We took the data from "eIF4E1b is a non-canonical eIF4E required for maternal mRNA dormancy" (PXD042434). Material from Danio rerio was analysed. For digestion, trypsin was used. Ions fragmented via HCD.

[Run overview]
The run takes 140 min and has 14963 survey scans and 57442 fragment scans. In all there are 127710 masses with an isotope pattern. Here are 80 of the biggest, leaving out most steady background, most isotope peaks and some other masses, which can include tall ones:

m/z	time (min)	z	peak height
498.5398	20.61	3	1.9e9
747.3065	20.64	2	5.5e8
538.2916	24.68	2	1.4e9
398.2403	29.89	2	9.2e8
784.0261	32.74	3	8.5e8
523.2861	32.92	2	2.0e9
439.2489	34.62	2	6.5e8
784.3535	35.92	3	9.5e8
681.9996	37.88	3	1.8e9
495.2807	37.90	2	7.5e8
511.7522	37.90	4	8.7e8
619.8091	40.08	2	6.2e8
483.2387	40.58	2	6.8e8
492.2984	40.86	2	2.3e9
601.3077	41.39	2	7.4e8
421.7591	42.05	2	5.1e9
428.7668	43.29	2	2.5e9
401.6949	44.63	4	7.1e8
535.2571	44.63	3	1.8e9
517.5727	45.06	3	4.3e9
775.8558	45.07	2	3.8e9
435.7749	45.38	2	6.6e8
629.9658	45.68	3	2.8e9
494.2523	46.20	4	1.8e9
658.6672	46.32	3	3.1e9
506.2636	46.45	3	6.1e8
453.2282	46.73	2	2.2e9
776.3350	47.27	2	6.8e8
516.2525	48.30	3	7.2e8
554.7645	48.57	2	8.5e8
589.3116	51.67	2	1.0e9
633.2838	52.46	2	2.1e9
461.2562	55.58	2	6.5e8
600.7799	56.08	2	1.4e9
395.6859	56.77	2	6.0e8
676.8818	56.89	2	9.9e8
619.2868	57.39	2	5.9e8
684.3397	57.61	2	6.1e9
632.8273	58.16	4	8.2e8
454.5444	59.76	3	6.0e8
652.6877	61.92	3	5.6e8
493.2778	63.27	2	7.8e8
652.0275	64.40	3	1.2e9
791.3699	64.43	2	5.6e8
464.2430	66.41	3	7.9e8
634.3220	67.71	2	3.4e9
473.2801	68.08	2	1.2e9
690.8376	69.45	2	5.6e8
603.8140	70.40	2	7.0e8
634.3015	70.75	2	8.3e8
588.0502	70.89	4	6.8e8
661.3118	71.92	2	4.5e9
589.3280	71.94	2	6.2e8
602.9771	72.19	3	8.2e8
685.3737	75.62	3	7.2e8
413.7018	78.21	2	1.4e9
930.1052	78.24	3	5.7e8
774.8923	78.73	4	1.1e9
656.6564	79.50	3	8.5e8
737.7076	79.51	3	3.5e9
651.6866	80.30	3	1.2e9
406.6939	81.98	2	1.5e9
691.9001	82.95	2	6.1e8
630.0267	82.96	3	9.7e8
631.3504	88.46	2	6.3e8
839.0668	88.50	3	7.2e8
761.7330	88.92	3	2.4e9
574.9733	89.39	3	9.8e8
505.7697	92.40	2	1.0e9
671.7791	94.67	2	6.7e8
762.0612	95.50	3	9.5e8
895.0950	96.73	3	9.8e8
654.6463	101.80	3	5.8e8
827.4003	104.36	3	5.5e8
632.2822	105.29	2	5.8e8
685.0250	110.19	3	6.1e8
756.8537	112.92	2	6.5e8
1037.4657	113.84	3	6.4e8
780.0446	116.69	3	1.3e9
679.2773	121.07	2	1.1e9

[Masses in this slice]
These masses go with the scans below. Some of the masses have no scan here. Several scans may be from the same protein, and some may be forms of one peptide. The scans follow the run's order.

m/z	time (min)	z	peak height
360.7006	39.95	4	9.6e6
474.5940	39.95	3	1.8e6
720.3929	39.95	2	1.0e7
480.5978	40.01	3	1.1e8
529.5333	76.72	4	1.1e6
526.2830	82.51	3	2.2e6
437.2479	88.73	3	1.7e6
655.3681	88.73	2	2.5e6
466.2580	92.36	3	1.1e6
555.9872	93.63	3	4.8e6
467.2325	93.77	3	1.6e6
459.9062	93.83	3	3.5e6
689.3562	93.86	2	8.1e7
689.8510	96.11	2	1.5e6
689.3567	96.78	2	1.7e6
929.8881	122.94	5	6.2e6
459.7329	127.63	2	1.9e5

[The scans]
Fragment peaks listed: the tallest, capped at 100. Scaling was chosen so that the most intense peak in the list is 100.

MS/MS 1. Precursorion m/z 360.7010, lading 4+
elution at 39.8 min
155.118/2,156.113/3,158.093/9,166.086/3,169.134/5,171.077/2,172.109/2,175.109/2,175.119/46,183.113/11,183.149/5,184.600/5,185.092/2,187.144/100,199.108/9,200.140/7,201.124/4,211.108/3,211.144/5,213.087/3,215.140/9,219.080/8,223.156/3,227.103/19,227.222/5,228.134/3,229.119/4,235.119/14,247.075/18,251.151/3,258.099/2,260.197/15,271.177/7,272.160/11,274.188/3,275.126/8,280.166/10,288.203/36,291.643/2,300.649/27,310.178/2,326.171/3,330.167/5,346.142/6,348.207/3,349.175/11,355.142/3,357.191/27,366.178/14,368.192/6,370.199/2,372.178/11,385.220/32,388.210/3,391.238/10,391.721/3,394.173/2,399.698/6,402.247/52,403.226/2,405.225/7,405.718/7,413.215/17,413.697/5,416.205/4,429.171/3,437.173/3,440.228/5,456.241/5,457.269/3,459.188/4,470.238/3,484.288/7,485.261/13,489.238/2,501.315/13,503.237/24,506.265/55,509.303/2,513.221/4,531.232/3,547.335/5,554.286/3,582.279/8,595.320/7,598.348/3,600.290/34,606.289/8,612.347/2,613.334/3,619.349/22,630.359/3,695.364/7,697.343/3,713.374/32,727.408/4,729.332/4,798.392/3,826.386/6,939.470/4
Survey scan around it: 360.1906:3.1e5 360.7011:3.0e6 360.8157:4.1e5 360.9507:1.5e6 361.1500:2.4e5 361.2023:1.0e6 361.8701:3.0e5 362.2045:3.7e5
Top hit: IPHHIDPEVNLR [secure, 99%]
From: Wilms tumor protein homolog (42sp43, A0A8M1NDU3)
Assigned peaks: {"y(1)": 175.119, "y(2)": 288.203, "y(3)": 402.247, "y(4)": 501.315, "y(5)": 630.359, "y(6)": 727.408, "b(2)": 211.144, "b(3)": 348.207, "b(4)": 485.261, "b(5)": 598.348, "b(6)": 713.374, "b(6)++": 357.191, "b(7)++": 405.718, "b(8)": 939.470, "b(8)++": 470.238, "y(1)-NH3": 158.093, "y(2)-NH3": 271.177, "y(3)-NH3": 385.220, "y(4)-NH3": 484.288, "y(5)-H2O": 612.347, "y(5)-NH3": 613.334, "b(6)-H2O": 695.364, "a(2)": 183.149, "a(4)": 457.269, "int IDP": 326.171, "int HID": 366.178, "int PHH": 372.178, "int HHI": 388.210, "int HHID": 503.237, "int PHHID": 600.290, "int PHHIDP": 697.343}

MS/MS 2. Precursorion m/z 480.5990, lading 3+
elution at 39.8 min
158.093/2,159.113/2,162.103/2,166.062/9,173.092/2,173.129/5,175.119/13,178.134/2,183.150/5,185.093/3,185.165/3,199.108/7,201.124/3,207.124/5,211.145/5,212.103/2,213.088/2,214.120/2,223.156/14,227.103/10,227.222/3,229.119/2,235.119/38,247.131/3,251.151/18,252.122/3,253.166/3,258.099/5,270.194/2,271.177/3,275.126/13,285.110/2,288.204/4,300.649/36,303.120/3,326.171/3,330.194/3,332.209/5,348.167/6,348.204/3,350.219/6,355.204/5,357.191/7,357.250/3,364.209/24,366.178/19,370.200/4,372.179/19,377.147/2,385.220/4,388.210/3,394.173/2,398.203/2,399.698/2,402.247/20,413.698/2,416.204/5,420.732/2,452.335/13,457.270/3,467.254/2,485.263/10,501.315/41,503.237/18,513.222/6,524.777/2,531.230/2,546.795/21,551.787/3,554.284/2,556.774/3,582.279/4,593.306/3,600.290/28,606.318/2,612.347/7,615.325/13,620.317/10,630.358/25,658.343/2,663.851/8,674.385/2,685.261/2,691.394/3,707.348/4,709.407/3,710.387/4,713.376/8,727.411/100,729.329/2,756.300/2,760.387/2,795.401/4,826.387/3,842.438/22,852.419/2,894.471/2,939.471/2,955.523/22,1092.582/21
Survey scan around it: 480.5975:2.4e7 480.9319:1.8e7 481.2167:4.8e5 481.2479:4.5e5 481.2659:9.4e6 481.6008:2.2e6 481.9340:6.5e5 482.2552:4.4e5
The same neutral mass as scan 1, in a different charge state and at about the same time. Recurring here: that scan's b(6)++, b(8), y(1), y(2), y(3), y(4), y(5) and y(6).
Top hit: IPHHIDPEVNLR [secure, 99%]
From: Wilms tumor protein homolog (42sp43, A0A8M1NDU3)
Assigned peaks: {"y(1)": 175.119, "y(2)": 288.204, "y(3)": 402.247, "y(4)": 501.315, "y(5)": 630.358, "y(6)": 727.411, "y(6)++": 364.209, "y(7)": 842.438, "y(8)": 955.523, "y(9)": 1092.582, "y(9)++": 546.795, "y(10)++": 615.325, "y(11)++": 663.851, "b(2)": 211.145, "b(3)": 348.204, "b(4)": 485.263, "b(6)": 713.376, "b(6)++": 357.191, "b(8)": 939.471, "y(1)-NH3": 158.093, "y(2)-H2O": 270.194, "y(2)-NH3": 271.177, "y(3)-NH3": 385.220, "y(5)-H2O": 612.347, "y(6)-H2O": 709.407, "y(6)-NH3": 710.387, "y(6)-H2O++": 355.204, "y(10)-H2O++": 606.318, "b(3)-H2O": 330.194, "b(4)-H2O": 467.254, "a(2)": 183.150, "a(4)": 457.270, "int DP-CO": 185.093, "int PE-CO": 199.108, "int ID-CO": 201.124, "int PH-CO": 207.124, "int DP": 213.088, "int VN": 214.120, "int HI-CO": 223.156, "int PE": 227.103, "int ID": 229.119, "int PH": 235.119, "int HH-CO": 247.131, "int HI": 251.151, "int HH": 275.126, "int IDP": 326.171, "int HID": 366.178, "int PHH": 372.179, "int HHI": 388.210, "int HHID": 503.237, "int PHHID": 600.290}

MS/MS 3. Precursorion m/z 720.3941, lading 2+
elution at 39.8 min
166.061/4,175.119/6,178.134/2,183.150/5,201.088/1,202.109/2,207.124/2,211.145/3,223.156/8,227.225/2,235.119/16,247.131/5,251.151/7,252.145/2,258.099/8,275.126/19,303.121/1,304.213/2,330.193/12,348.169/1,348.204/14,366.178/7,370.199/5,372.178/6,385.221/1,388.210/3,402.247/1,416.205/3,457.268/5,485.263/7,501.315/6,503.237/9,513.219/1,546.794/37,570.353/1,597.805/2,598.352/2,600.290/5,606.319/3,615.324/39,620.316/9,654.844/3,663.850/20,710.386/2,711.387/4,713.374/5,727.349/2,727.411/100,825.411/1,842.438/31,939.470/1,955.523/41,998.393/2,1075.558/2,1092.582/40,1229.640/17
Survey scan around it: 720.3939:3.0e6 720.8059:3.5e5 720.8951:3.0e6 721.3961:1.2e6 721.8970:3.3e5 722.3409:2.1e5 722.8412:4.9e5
Same neutral mass as scan 1, in a different charge state and at about the same time. Recurring here: that scan's b(4), b(5), b(6), b(8), y(1), y(3), y(4) and y(6).
Top hit: IPHHIDPEVNLR [secure, 99%]
From: Wilms tumor protein homolog (42sp43, A0A8M1NDU3)
Assigned peaks: {"y(1)": 175.119, "y(3)": 402.247, "y(4)": 501.315, "y(6)": 727.411, "y(7)": 842.438, "y(8)": 955.523, "y(9)": 1092.582, "y(9)++": 546.794, "y(10)": 1229.640, "y(10)++": 615.324, "y(11)++": 663.850, "b(2)": 211.145, "b(3)": 348.204, "b(4)": 485.263, "b(5)": 598.352, "b(6)": 713.374, "b(8)": 939.470, "y(3)-NH3": 385.221, "y(6)-NH3": 710.386, "y(7)-NH3": 825.411, "y(9)-NH3": 1075.558, "y(10)-H2O++": 606.319, "y(11)-H2O++": 654.844, "b(3)-H2O": 330.193, "a(2)": 183.150, "a(4)": 457.268, "a(5)": 570.353, "prec-H2O++": 711.387, "int PH-CO": 207.124, "int HI-CO": 223.156, "int PH": 235.119, "int HH-CO": 247.131, "int HI": 251.151, "int HH": 275.126, "int HID": 366.178, "int PHH": 372.178, "int HHI": 388.210, "int HHID": 503.237, "int PHHID": 600.290}

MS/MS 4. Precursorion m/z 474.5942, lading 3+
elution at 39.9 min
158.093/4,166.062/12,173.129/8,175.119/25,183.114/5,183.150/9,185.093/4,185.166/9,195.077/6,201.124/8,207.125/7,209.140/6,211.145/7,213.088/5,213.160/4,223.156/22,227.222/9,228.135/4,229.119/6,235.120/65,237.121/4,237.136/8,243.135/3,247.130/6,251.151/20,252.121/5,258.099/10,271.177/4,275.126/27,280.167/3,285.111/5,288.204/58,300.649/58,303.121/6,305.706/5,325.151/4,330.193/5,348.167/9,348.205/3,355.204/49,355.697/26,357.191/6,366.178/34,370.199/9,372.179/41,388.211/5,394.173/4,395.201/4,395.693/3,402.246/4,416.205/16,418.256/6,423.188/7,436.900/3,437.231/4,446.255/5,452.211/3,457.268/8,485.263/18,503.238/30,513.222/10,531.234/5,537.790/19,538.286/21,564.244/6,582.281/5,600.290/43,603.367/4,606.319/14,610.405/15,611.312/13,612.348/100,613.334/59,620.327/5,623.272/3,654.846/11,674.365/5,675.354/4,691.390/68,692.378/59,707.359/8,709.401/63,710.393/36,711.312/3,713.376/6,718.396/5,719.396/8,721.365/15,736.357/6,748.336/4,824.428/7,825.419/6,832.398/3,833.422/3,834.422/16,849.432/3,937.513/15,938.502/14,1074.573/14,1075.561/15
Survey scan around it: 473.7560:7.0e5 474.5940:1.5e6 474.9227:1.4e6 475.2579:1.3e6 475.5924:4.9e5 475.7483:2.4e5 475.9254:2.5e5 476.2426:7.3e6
Against scan 3, this peptide measures about 18.01 Da lighter. Recurring here: that scan's b(2), b(3), b(4), b(6), y(1) and y(3). Shifted by that mass, divided by the ion's charge: that scan's y(6) to 709.401, y(7) to 824.428, y(8) to 937.513, y(9) to 1074.573, y(9)++ to 537.790.
Top hit: IPHHIDPE[Dehydrated]VNLR [probable, 85%]
From: Wilms tumor protein homolog (42sp43, A0A8M1NDU3)
Assigned peaks: {"y(1)": 175.119, "y(2)": 288.204, "y(3)": 402.246, "y(5)": 612.348, "y(6)": 709.401, "y(6)++": 355.204, "y(7)": 824.428, "y(8)": 937.513, "y(9)": 1074.573, "y(9)++": 537.790, "y(10)++": 606.319, "y(11)++": 654.846, "y(11)+++": 436.900, "b(2)": 211.145, "b(3)": 348.205, "b(4)": 485.263, "b(4)++": 243.135, "b(6)": 713.376, "b(6)++": 357.191, "y(1)-NH3": 158.093, "y(2)-NH3": 271.177, "y(6)-H2O": 691.390, "y(6)-NH3": 692.378, "b(3)-H2O": 330.193, "a(2)": 183.150, "a(4)": 457.268, "int E[Dehydrated]VN": 325.151, "int HID": 366.178, "int PHH": 372.179, "int HHI": 388.211, "int DPE[Dehydrated]V": 423.188, "int HHID": 503.238, "int PHHID": 600.290, "y(11)+++ iso1": 437.231}

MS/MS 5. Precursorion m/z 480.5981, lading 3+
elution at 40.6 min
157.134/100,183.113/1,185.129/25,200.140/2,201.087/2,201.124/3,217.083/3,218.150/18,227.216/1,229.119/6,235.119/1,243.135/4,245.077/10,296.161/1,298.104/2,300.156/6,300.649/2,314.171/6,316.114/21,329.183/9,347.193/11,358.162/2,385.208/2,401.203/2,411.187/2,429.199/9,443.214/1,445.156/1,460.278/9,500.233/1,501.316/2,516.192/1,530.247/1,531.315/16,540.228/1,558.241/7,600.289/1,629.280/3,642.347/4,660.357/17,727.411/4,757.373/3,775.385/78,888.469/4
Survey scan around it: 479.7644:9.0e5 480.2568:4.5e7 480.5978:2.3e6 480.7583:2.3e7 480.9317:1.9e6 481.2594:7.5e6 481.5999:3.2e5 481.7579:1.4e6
Top hit: IPHHIDPEVNLR [probable, 85%]
From: Wilms tumor protein homolog (42sp43, A0A8M1NDU3)
Assigned peaks: {"y(4)": 501.316, "y(6)": 727.411, "b(4)++": 243.135}
Likely also present: ALDEALEAK, charge 2, m/z 480.26; its peaks: b(2) 185.129, y(2) 218.150, b(3) 300.156, y(3) 347.193, b(4) 429.199, y(4) 460.278, b(5) 500.233, y(5) 531.315, y(6) 660.357, y(7) 775.385, y(8) 888.469

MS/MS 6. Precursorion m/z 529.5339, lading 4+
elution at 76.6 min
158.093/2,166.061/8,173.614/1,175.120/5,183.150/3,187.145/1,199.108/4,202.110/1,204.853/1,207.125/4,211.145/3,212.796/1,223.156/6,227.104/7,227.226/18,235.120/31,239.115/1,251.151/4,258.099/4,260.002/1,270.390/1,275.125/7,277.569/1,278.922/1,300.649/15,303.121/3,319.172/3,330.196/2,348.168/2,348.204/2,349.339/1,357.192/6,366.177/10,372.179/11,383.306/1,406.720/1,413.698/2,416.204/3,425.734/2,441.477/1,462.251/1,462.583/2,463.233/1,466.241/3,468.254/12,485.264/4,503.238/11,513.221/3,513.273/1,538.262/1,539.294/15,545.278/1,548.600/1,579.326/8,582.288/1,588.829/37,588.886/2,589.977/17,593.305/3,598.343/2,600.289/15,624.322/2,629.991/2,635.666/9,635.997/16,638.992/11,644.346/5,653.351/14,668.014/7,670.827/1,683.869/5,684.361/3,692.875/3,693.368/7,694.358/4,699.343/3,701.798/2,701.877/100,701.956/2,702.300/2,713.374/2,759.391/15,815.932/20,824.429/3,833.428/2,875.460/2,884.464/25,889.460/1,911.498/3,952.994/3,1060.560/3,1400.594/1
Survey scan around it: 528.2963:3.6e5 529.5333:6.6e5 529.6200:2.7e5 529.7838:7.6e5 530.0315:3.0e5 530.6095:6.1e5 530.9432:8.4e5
Compared with scan 2, this peptide measures about 675.33 Da heavier. The peaks in common include that scan's b(2), b(3), b(4), b(6), b(6)++ and y(1). Shifted by that mass, divided by the ion's charge: scan 2's y(6)++ to 701.877 (y(12)++ here), y(9)++ to 884.464 (y(15)++ here), y(10)++ to 952.994 (y(16)++ here).
Top hit: IPHHIDPEVNLRDLFGSR [secure, 99%]
From: Wilms tumor protein homolog (42sp43, A0A8M1NDU3)
Assigned peaks: {"y(1)": 175.120, "y(3)": 319.172, "y(4)": 466.241, "y(5)": 579.326, "y(6)": 694.358, "y(7)++": 425.734, "y(9)++": 539.294, "y(10)++": 588.829, "y(11)++": 653.351, "y(12)++": 701.877, "y(12)+++": 468.254, "y(13)++": 759.391, "y(14)++": 815.932, "y(15)++": 884.464, "y(15)+++": 589.977, "y(16)++": 952.994, "y(16)+++": 635.666, "y(17)+++": 668.014, "b(2)": 211.145, "b(3)": 348.204, "b(4)": 485.264, "b(5)": 598.343, "b(6)": 713.374, "b(6)++": 357.192, "y(1)-NH3": 158.093, "y(7)-NH3": 833.428, "y(9)-NH3": 1060.560, "y(11)-H2O++": 644.346, "y(12)-H2O++": 692.875, "y(12)-NH3++": 693.368, "y(15)-H2O++": 875.460, "b(3)-H2O": 330.196, "a(2)": 183.150, "int PE-CO": 199.108, "int PH-CO": 207.125, "int HI-CO": 223.156, "int PE": 227.104, "int PH": 235.120, "int HI": 251.151, "int HH": 275.125, "int HID": 366.177, "int PHH": 372.179, "int HIDP": 463.233, "int HHID": 503.238, "int PHHID": 600.289, "y(16)+++ iso1": 635.997}

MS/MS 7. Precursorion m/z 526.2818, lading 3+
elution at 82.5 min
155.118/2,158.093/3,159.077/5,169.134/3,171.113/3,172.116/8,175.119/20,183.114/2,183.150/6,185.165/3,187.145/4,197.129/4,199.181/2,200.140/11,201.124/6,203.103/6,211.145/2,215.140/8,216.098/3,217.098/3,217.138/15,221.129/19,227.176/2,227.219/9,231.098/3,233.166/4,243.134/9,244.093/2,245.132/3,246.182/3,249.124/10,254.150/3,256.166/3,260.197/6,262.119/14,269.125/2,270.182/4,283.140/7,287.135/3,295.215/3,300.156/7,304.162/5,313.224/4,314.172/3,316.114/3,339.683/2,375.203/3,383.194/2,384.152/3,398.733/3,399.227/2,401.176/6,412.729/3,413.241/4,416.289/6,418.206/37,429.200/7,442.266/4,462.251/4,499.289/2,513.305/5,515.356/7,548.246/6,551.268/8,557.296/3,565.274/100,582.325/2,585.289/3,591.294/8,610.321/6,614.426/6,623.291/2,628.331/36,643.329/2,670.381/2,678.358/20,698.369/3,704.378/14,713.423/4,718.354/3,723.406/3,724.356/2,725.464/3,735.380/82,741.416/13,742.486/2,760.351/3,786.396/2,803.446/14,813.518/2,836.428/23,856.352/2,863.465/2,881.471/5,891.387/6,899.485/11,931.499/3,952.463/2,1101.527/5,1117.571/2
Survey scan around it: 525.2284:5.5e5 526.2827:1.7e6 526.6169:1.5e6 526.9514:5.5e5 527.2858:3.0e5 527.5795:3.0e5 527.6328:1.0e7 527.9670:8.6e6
Top hit: AKLEADLTGLFNER [secure, 99%]
From: Wilms tumor protein homolog (42sp43, A0A8M1NDU3)
Assigned peaks: {"y(1)": 175.119, "y(2)": 304.162, "y(3)": 418.206, "y(4)": 565.274, "y(4)++": 283.140, "y(5)": 678.358, "y(5)++": 339.683, "y(6)": 735.380, "y(7)": 836.428, "b(2)": 200.140, "b(3)": 313.224, "b(4)": 442.266, "b(5)": 513.305, "b(6)": 628.331, "b(7)": 741.416, "b(9)": 899.485, "y(1)-NH3": 158.093, "y(2)-NH3": 287.135, "y(3)-NH3": 401.176, "y(4)-NH3": 548.246, "y(6)-NH3": 718.354, "y(8)-H2O": 931.499, "y(10)-H2O": 1117.571, "b(2)-NH3": 183.114, "b(3)-H2O": 295.215, "b(6)-H2O": 610.321, "b(7)-H2O": 723.406, "b(8)-H2O++": 412.729, "b(9)-H2O": 881.471, "a(7)": 713.423, "int TG": 159.077, "int GL": 171.113, "int LT-CO": 187.145, "int LT-H2O": 197.129, "int LT": 215.140, "int NE-CO": 216.098, "int LE": 243.134, "int NE": 244.093, "int ADL": 300.156, "int LEA": 314.172, "int EAD": 316.114, "int LEAD": 429.200}
Likely also present: FNISQSSAQVVGVLK, charge 3, m/z 526.30; its peaks: y(2) 260.197, b(2) 262.119, b(3) 375.203, y(4) 416.289, y(5) 515.356, y(6) 614.426, y(7) 742.486, y(8) 813.518

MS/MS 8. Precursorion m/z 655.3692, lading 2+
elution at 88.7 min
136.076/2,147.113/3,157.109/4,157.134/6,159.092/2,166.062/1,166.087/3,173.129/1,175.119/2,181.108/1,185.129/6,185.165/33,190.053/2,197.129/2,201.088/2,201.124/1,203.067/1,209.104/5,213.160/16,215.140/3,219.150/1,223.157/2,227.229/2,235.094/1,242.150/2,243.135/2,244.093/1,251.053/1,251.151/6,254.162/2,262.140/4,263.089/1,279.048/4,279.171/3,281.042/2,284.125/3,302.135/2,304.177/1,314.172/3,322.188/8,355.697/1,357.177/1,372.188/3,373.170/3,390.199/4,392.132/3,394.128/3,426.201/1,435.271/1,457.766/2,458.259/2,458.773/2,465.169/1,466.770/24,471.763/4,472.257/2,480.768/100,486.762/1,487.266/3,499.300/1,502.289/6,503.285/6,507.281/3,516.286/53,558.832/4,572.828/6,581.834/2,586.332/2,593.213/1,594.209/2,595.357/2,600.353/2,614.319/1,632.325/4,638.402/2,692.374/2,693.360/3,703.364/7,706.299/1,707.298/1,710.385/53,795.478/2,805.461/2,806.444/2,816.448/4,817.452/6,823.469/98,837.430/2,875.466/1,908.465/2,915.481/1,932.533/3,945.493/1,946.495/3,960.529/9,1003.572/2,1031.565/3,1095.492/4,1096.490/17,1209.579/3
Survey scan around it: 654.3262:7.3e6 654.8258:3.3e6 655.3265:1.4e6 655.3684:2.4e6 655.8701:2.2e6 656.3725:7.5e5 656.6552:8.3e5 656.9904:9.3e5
Top hit: RPLVEDLHALF [secure, 99%]
From: Wilms tumor protein homolog (42sp43, A0A8M1NDU3)
Assigned peaks: {"y(1)": 166.087, "y(2)": 279.171, "y(4)": 487.266, "y(5)": 600.353, "b(2)": 254.162, "b(5)": 595.357, "b(6)": 710.385, "b(6)++": 355.697, "b(7)": 823.469, "b(8)": 960.529, "b(8)++": 480.768, "b(9)": 1031.565, "b(9)++": 516.286, "b(10)++": 572.828, "b(6)-H2O": 692.374, "b(6)-NH3": 693.360, "b(7)-H2O": 805.461, "b(7)-NH3": 806.444, "b(8)-H2O++": 471.763, "b(9)-H2O++": 507.281, "a(7)": 795.478, "a(8)": 932.533, "a(9)": 1003.572, "int AL-CO": 157.134, "int HA-CO": 181.108, "int AL": 185.129, "int LV-CO": 185.165, "int HA": 209.104, "int LV": 213.160, "int LH-CO": 223.157, "int LH": 251.151, "int LHA": 322.188, "int LHAL": 435.271}

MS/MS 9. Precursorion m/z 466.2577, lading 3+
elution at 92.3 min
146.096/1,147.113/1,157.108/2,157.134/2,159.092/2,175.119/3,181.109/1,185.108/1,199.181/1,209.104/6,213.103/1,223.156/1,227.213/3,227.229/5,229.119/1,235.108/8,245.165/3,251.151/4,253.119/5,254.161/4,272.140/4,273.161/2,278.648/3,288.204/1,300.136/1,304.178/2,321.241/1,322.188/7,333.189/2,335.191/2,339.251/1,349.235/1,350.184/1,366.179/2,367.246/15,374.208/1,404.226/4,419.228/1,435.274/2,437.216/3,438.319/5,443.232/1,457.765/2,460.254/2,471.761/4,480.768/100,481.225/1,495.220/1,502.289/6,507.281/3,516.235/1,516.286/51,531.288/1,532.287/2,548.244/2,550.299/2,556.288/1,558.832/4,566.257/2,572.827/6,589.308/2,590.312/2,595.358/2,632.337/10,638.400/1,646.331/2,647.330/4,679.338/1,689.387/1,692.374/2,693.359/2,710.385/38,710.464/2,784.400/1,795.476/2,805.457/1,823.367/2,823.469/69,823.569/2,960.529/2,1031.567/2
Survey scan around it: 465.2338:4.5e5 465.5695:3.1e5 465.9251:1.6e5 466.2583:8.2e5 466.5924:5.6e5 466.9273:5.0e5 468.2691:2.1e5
Compared with scan 8, the neutral mass is about 87.03 Da heavier. Shared peaks include that scan's b(5), b(6), b(7), b(8), b(8)++, b(9), b(9)++ and b(10)++. Moved by the same mass: that scan's y(1) to 253.119 (y(2) here).
Top hit: RPLVEDLHALFS [secure, 99%]
From: Wilms tumor protein homolog (42sp43, A0A8M1NDU3)
Assigned peaks: {"y(2)": 253.119, "b(2)": 254.161, "b(3)": 367.246, "b(5)": 595.358, "b(6)": 710.385, "b(7)": 823.469, "b(8)": 960.529, "b(8)++": 480.768, "b(9)": 1031.567, "b(9)++": 516.286, "b(10)++": 572.827, "y(2)-H2O": 235.108, "y(4)-H2O": 419.228, "y(5)-H2O": 556.288, "y(5)-H2O++": 278.648, "y(6)-H2O++": 335.191, "y(7)-H2O": 784.400, "b(3)-H2O": 349.235, "b(3)-H2O++": 175.119, "b(6)-H2O": 692.374, "b(6)-NH3": 693.359, "b(7)-H2O": 805.457, "b(8)-H2O++": 471.761, "b(9)-H2O++": 507.281, "a(3)": 339.251, "a(7)": 795.476, "prec-H2O+++": 460.254, "int HA-CO": 181.109, "int HA": 209.104, "int LH-CO": 223.156, "int VE": 229.119, "int LH": 251.151, "int LHA": 322.188, "int DLH": 366.179, "int LHAL": 435.274, "int DLHA": 437.216, "int EDLH": 495.220}

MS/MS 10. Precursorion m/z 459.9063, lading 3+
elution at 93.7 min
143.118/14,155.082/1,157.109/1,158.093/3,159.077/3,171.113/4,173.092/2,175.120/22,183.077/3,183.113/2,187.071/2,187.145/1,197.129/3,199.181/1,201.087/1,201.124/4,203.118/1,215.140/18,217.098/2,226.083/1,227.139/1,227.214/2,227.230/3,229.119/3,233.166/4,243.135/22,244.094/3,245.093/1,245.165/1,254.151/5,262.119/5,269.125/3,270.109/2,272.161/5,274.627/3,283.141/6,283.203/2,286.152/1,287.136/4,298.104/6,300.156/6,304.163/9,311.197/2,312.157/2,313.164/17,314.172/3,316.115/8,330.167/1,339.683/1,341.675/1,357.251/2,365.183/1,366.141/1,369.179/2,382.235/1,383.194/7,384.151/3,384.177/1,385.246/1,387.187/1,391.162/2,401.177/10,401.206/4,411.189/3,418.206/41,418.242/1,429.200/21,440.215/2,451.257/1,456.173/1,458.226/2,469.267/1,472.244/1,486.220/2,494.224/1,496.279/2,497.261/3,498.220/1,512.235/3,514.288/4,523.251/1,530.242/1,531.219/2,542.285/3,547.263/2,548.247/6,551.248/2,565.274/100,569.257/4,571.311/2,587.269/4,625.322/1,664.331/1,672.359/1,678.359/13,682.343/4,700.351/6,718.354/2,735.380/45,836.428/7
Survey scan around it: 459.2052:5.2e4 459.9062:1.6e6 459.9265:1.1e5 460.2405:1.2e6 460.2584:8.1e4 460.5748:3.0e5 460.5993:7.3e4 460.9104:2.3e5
Relative to scan 7, this peptide measures about 199.13 Da lighter. The peaks in common include scan 7's y(2), y(3), y(4), y(4)++, y(5), y(5)++, y(6) and y(7). Moved by the same mass: scan 7's b(4) to 243.135 (b(2) here), b(5) to 314.172 (b(3) here), b(6) to 429.200 (b(4) here), b(7) to 542.285 (b(5) here), b(9) to 700.351 (b(7) here).
Top hit: LEADLTGLFNER [secure, 99%]
From: Wilms tumor protein homolog (42sp43, A0A8M1NDU3)
Assigned peaks: {"y(1)": 175.120, "y(2)": 304.163, "y(3)": 418.206, "y(4)": 565.274, "y(4)++": 283.141, "y(5)": 678.359, "y(5)++": 339.683, "y(6)": 735.380, "y(7)": 836.428, "b(2)": 243.135, "b(3)": 314.172, "b(4)": 429.200, "b(5)": 542.285, "b(7)": 700.351, "y(1)-H2O": 157.109, "y(1)-NH3": 158.093, "y(2)-H2O": 286.152, "y(2)-NH3": 287.136, "y(3)-NH3": 401.177, "y(4)-H2O": 547.263, "y(4)-NH3": 548.247, "y(4)-NH3++": 274.627, "y(6)-NH3": 718.354, "b(4)-H2O": 411.189, "b(6)-H2O": 625.322, "b(7)-H2O": 682.343, "a(2)": 215.140, "a(4)": 401.206, "a(5)": 514.288, "a(7)": 672.359, "int GL-CO": 143.118, "int TG": 159.077, "int GL": 171.113, "int EA-CO": 173.092, "int EA-H2O": 183.077, "int AD": 187.071, "int EA": 201.087, "int DL-CO": 201.124, "int NE-H2O": 226.083, "int DL": 229.119, "int NE": 244.094, "int LTG-H2O": 254.151, "int FN": 262.119, "int LTG": 272.161, "int EAD-H2O": 298.104, "int ADL": 300.156, "int DLT-H2O": 312.157, "int EAD": 316.115, "int DLT": 330.167, "int LTGL": 385.246, "int DLTG": 387.187, "int FNE": 391.162}

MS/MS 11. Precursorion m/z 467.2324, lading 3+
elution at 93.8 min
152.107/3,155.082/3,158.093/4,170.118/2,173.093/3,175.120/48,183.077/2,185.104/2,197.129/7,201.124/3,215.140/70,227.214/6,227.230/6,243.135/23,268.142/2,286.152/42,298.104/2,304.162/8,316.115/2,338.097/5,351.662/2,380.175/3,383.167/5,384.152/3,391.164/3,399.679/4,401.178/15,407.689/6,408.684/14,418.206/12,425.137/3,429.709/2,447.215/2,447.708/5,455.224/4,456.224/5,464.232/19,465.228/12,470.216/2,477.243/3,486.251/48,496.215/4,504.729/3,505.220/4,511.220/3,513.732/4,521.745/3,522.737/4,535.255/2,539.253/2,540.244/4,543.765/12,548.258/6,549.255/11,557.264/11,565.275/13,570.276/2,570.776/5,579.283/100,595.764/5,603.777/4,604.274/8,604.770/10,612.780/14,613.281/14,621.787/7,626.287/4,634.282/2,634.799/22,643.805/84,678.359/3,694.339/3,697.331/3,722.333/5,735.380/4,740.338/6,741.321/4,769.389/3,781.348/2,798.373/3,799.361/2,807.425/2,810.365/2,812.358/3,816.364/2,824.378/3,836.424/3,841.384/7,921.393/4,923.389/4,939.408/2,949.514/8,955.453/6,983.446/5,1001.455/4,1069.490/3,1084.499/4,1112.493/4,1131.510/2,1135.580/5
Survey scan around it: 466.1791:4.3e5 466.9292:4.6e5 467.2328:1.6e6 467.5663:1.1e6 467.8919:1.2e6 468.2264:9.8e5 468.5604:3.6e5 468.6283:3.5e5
Relative to scan 10, the neutral mass is about 21.98 Da heavier. Shared peaks include that scan's b(2), y(1), y(2), y(3), y(4), y(5), y(6) and y(7). Moved by the same mass: that scan's b(7) to 722.333.
Top hit: LEADLTGLFNER and a sodium ion in place of a proton (+21.982 Da), position not fixed by the fragments [probable, 90%]
From: Wilms tumor protein homolog (42sp43, A0A8M1NDU3)
Assigned peaks: {"y(1)": 175.120, "y(2)": 304.162, "y(3)": 418.206, "y(4)": 565.275, "y(5)": 678.359, "y(6)": 735.380, "y(7)": 836.424, "y(8)": 949.514, "y(9)++": 543.765, "y(10)++": 579.283, "y(11)++": 643.805, "b(2)": 243.135, "b(7)": 722.333, "y(1)-NH3": 158.093, "y(2)-H2O": 286.152, "y(3)-NH3": 401.178, "y(9)-NH3": 1069.490, "y(9)-NH3++": 535.255, "y(10)-H2O++": 570.276, "y(10)-NH3++": 570.776, "y(11)-H2O++": 634.799, "a(2)": 215.140, "a(7)": 694.339, "int EAD[Cation:Na]": 338.097, "int FNE": 391.164}

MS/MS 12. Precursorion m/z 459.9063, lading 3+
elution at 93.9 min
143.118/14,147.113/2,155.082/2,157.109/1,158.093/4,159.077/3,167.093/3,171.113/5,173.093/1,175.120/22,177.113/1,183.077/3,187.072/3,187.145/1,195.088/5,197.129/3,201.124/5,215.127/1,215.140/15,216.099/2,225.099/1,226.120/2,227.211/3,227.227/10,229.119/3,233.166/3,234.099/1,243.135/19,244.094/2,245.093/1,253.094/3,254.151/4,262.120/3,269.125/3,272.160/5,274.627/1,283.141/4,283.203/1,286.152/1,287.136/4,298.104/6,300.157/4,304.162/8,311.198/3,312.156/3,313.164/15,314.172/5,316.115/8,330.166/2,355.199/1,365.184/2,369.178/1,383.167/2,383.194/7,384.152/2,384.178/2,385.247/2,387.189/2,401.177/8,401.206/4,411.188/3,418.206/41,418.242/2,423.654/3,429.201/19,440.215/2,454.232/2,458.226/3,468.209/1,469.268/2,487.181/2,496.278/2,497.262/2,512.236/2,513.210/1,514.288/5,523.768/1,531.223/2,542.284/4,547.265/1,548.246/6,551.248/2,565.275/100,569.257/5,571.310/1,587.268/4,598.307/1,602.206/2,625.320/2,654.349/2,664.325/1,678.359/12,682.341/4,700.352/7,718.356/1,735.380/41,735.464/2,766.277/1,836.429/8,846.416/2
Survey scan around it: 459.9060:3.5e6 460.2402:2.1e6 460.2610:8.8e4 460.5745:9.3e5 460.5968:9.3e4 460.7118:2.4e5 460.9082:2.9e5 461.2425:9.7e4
Same precursor as scan 10 and at about the same time. Shared peaks include scan 10's y(1), y(2), y(3), y(4), y(4)++, y(5), y(6) and y(7).
Top hit: LEADLTGLFNER [secure, 99%]
From: Wilms tumor protein homolog (42sp43, A0A8M1NDU3)
Assigned peaks: {"y(1)": 175.120, "y(2)": 304.162, "y(3)": 418.206, "y(4)": 565.275, "y(4)++": 283.141, "y(5)": 678.359, "y(6)": 735.380, "y(7)": 836.429, "b(2)": 243.135, "b(3)": 314.172, "b(4)": 429.201, "b(5)": 542.284, "b(7)": 700.352, "y(1)-H2O": 157.109, "y(1)-NH3": 158.093, "y(2)-H2O": 286.152, "y(2)-NH3": 287.136, "y(3)-NH3": 401.177, "y(4)-H2O": 547.265, "y(4)-NH3": 548.246, "y(4)-NH3++": 274.627, "y(6)-NH3": 718.356, "y(9)-H2O++": 523.768, "b(4)-H2O": 411.188, "b(6)-H2O": 625.320, "b(7)-H2O": 682.341, "a(2)": 215.140, "a(4)": 401.206, "a(5)": 514.288, "prec-NH3+++": 454.232, "int GL-CO": 143.118, "int TG": 159.077, "int GL": 171.113, "int AD": 187.072, "int DL-CO": 201.124, "int NE-CO": 216.099, "int DL": 229.119, "int NE": 244.094, "int LTG-H2O": 254.151, "int FN": 262.120, "int LTG": 272.160, "int EAD-H2O": 298.104, "int ADL": 300.157, "int DLT-H2O": 312.156, "int EAD": 316.115, "int DLT": 330.166, "int LTGL": 385.247, "int DLTG": 387.189}

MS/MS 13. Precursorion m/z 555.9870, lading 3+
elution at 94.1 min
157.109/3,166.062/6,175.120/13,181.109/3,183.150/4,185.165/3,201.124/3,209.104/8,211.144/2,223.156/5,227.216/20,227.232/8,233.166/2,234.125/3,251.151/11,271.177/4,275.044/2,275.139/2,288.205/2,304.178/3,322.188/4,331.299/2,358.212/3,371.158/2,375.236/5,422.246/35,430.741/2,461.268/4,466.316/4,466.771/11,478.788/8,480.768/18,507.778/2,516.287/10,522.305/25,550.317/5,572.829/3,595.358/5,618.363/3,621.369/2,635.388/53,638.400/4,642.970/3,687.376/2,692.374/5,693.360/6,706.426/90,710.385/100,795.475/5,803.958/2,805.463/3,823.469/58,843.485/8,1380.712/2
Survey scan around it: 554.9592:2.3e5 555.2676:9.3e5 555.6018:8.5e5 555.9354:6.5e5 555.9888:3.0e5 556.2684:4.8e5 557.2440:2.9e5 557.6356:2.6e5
Compared with scan 9, the neutral mass is about 269.19 Da heavier. Shared peaks include that scan's b(5), b(6), b(7), b(8)++, b(9)++ and b(10)++. Shifted by that mass: scan 9's y(2) to 522.305 (y(4) here).
Top hit: RPLVEDLHALFSLR [secure, 99%]
From: Wilms tumor protein homolog (42sp43, A0A8M1NDU3)
Assigned peaks: {"y(1)": 175.120, "y(2)": 288.205, "y(3)": 375.236, "y(4)": 522.305, "y(5)": 635.388, "y(6)": 706.426, "y(7)": 843.485, "y(7)++": 422.246, "y(8)++": 478.788, "b(4)": 466.316, "b(5)": 595.358, "b(6)": 710.385, "b(7)": 823.469, "b(8)++": 480.768, "b(9)++": 516.287, "b(10)++": 572.829, "y(1)-H2O": 157.109, "y(2)-NH3": 271.177, "y(3)-NH3": 358.212, "y(5)-NH3": 618.363, "b(6)-H2O": 692.374, "b(6)-NH3": 693.360, "b(7)-H2O": 805.463, "b(9)-NH3++": 507.778, "a(7)": 795.475, "prec-NH3+++": 550.317, "int HA-CO": 181.109, "int PL-CO": 183.150, "int SL": 201.124, "int HA": 209.104, "int PL": 211.144, "int LH-CO": 223.156, "int LH": 251.151, "int LHA": 322.188}

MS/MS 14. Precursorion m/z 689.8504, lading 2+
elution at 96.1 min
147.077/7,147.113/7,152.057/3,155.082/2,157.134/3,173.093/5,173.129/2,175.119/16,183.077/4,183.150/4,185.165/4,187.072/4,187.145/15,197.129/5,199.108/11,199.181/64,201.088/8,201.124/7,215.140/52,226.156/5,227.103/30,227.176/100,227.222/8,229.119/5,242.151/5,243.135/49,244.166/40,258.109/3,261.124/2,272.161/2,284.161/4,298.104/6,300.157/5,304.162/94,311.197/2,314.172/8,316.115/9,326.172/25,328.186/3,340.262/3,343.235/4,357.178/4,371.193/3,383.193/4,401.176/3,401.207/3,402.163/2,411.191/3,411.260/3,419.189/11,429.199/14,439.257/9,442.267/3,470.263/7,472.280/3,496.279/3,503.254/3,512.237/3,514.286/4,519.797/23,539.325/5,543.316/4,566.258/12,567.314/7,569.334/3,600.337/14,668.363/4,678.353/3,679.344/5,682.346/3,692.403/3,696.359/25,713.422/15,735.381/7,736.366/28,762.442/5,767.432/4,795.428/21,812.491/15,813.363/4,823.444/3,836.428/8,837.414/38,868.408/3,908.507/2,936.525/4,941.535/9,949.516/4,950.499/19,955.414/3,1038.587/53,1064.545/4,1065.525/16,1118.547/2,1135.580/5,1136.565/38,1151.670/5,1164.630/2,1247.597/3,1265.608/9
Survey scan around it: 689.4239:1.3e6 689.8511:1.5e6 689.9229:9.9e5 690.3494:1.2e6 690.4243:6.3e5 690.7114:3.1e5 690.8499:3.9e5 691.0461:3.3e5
Against scan 10, the neutral mass is about 0.99 Da heavier. Recurring here: that scan's b(2), b(3), b(4), y(1) and y(2). Shifted by that mass: scan 10's y(3) to 419.189, y(4) to 566.258, y(5) to 679.344, y(6) to 736.366, y(7) to 837.414.
Top hit: LEADLTGLFN[Deamidated]ER [secure, 99%]
From: Wilms tumor protein homolog (42sp43, A0A8M1NDU3)
Assigned peaks: {"y(1)": 175.119, "y(2)": 304.162, "y(3)": 419.189, "y(4)": 566.258, "y(5)": 679.344, "y(6)": 736.366, "y(7)": 837.414, "y(8)": 950.499, "y(9)": 1065.525, "y(10)": 1136.565, "y(11)": 1265.608, "b(2)": 243.135, "b(3)": 314.172, "b(4)": 429.199, "y(3)-H2O": 401.176, "y(3)-NH3": 402.163, "y(10)-H2O": 1118.547, "y(11)-H2O": 1247.597, "b(4)-H2O": 411.191, "b(7)-H2O": 682.346, "b(8)-H2O": 795.428, "a(2)": 215.140, "a(4)": 401.207, "int LTG": 272.161, "int EAD-H2O": 298.104, "int ADL": 300.157, "int EAD": 316.115}

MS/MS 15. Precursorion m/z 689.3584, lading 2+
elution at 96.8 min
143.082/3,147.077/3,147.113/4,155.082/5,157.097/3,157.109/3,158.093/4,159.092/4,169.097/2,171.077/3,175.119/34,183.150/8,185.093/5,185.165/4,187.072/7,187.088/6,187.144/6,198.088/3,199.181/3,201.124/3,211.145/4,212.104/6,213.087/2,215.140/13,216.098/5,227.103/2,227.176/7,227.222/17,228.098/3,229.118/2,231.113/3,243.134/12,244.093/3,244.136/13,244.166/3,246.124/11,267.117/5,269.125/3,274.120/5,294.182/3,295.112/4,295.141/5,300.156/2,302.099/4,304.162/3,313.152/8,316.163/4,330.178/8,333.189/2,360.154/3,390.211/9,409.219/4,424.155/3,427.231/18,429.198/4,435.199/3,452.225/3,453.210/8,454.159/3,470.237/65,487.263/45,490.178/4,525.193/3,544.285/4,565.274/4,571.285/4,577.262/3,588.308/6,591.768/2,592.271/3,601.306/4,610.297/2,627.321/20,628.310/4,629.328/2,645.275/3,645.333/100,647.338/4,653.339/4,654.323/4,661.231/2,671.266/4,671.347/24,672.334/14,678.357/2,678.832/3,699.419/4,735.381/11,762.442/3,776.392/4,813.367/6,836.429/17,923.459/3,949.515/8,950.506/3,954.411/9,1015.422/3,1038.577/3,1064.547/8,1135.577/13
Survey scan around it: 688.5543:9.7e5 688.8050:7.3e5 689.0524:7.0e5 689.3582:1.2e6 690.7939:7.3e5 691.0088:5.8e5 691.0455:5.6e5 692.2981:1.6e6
Same neutral mass as scan 10, in a different charge state, but 3 min later. The peaks in common include scan 10's b(2), b(4), y(1), y(2), y(4), y(5), y(6) and y(7).
Top hit: LEADLTGLFNER [secure, 99%]
From: Wilms tumor protein homolog (42sp43, A0A8M1NDU3)
Assigned peaks: {"y(1)": 175.119, "y(2)": 304.162, "y(4)": 565.274, "y(5)": 678.357, "y(6)": 735.381, "y(7)": 836.429, "y(8)": 949.515, "y(9)": 1064.547, "y(10)": 1135.577, "b(2)": 243.134, "b(4)": 429.198, "y(1)-H2O": 157.109, "y(1)-NH3": 158.093, "a(2)": 215.140}

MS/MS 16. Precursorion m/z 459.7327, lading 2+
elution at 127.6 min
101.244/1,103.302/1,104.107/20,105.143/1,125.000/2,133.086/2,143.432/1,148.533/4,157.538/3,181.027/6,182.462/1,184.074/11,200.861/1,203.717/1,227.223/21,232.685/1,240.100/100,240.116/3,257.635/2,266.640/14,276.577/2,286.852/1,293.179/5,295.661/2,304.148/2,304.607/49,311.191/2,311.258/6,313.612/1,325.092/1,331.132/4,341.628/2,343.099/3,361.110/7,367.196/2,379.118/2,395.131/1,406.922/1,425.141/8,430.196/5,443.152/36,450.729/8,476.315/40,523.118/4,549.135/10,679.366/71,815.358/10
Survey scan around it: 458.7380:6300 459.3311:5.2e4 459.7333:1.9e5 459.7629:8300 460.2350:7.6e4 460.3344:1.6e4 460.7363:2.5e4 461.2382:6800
Top hit: no confident match

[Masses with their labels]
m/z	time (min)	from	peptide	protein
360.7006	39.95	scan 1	IPHHIDPEVNLR	42sp43
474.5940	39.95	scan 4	IPHHIDPE[Dehydrated]VNLR	42sp43
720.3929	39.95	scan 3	IPHHIDPEVNLR	42sp43
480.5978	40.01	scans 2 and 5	IPHHIDPEVNLR	42sp43
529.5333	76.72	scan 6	IPHHIDPEVNLRDLFGSR	42sp43
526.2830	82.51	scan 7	AKLEADLTGLFNER	42sp43
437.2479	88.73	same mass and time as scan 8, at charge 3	RPLVEDLHALF	42sp43
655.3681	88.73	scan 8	RPLVEDLHALF	42sp43
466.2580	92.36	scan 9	RPLVEDLHALFS	42sp43
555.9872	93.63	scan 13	RPLVEDLHALFSLR	42sp43
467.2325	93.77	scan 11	LEADLTGLFNER + a sodium ion in place of a proton (+21.982 Da) (site open)	42sp43
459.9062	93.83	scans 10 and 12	LEADLTGLFNER	42sp43
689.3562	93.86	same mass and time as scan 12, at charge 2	LEADLTGLFNER	42sp43
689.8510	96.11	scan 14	LEADLTGLFN[Deamidated]ER	42sp43
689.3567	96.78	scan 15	LEADLTGLFNER	42sp43
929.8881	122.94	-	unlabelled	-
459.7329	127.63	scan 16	unlabelled	-

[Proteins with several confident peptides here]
- Scans 1, 2, 3, 4, 5, 6, 7, 8, 9, 10, 11, 12, 13, 14 and 15: 7 peptides of Wilms tumor protein homolog (42sp43, A0A8M1NDU3). These scans cover residues 306-319, 326-339 and 341-358 of its 366 residues.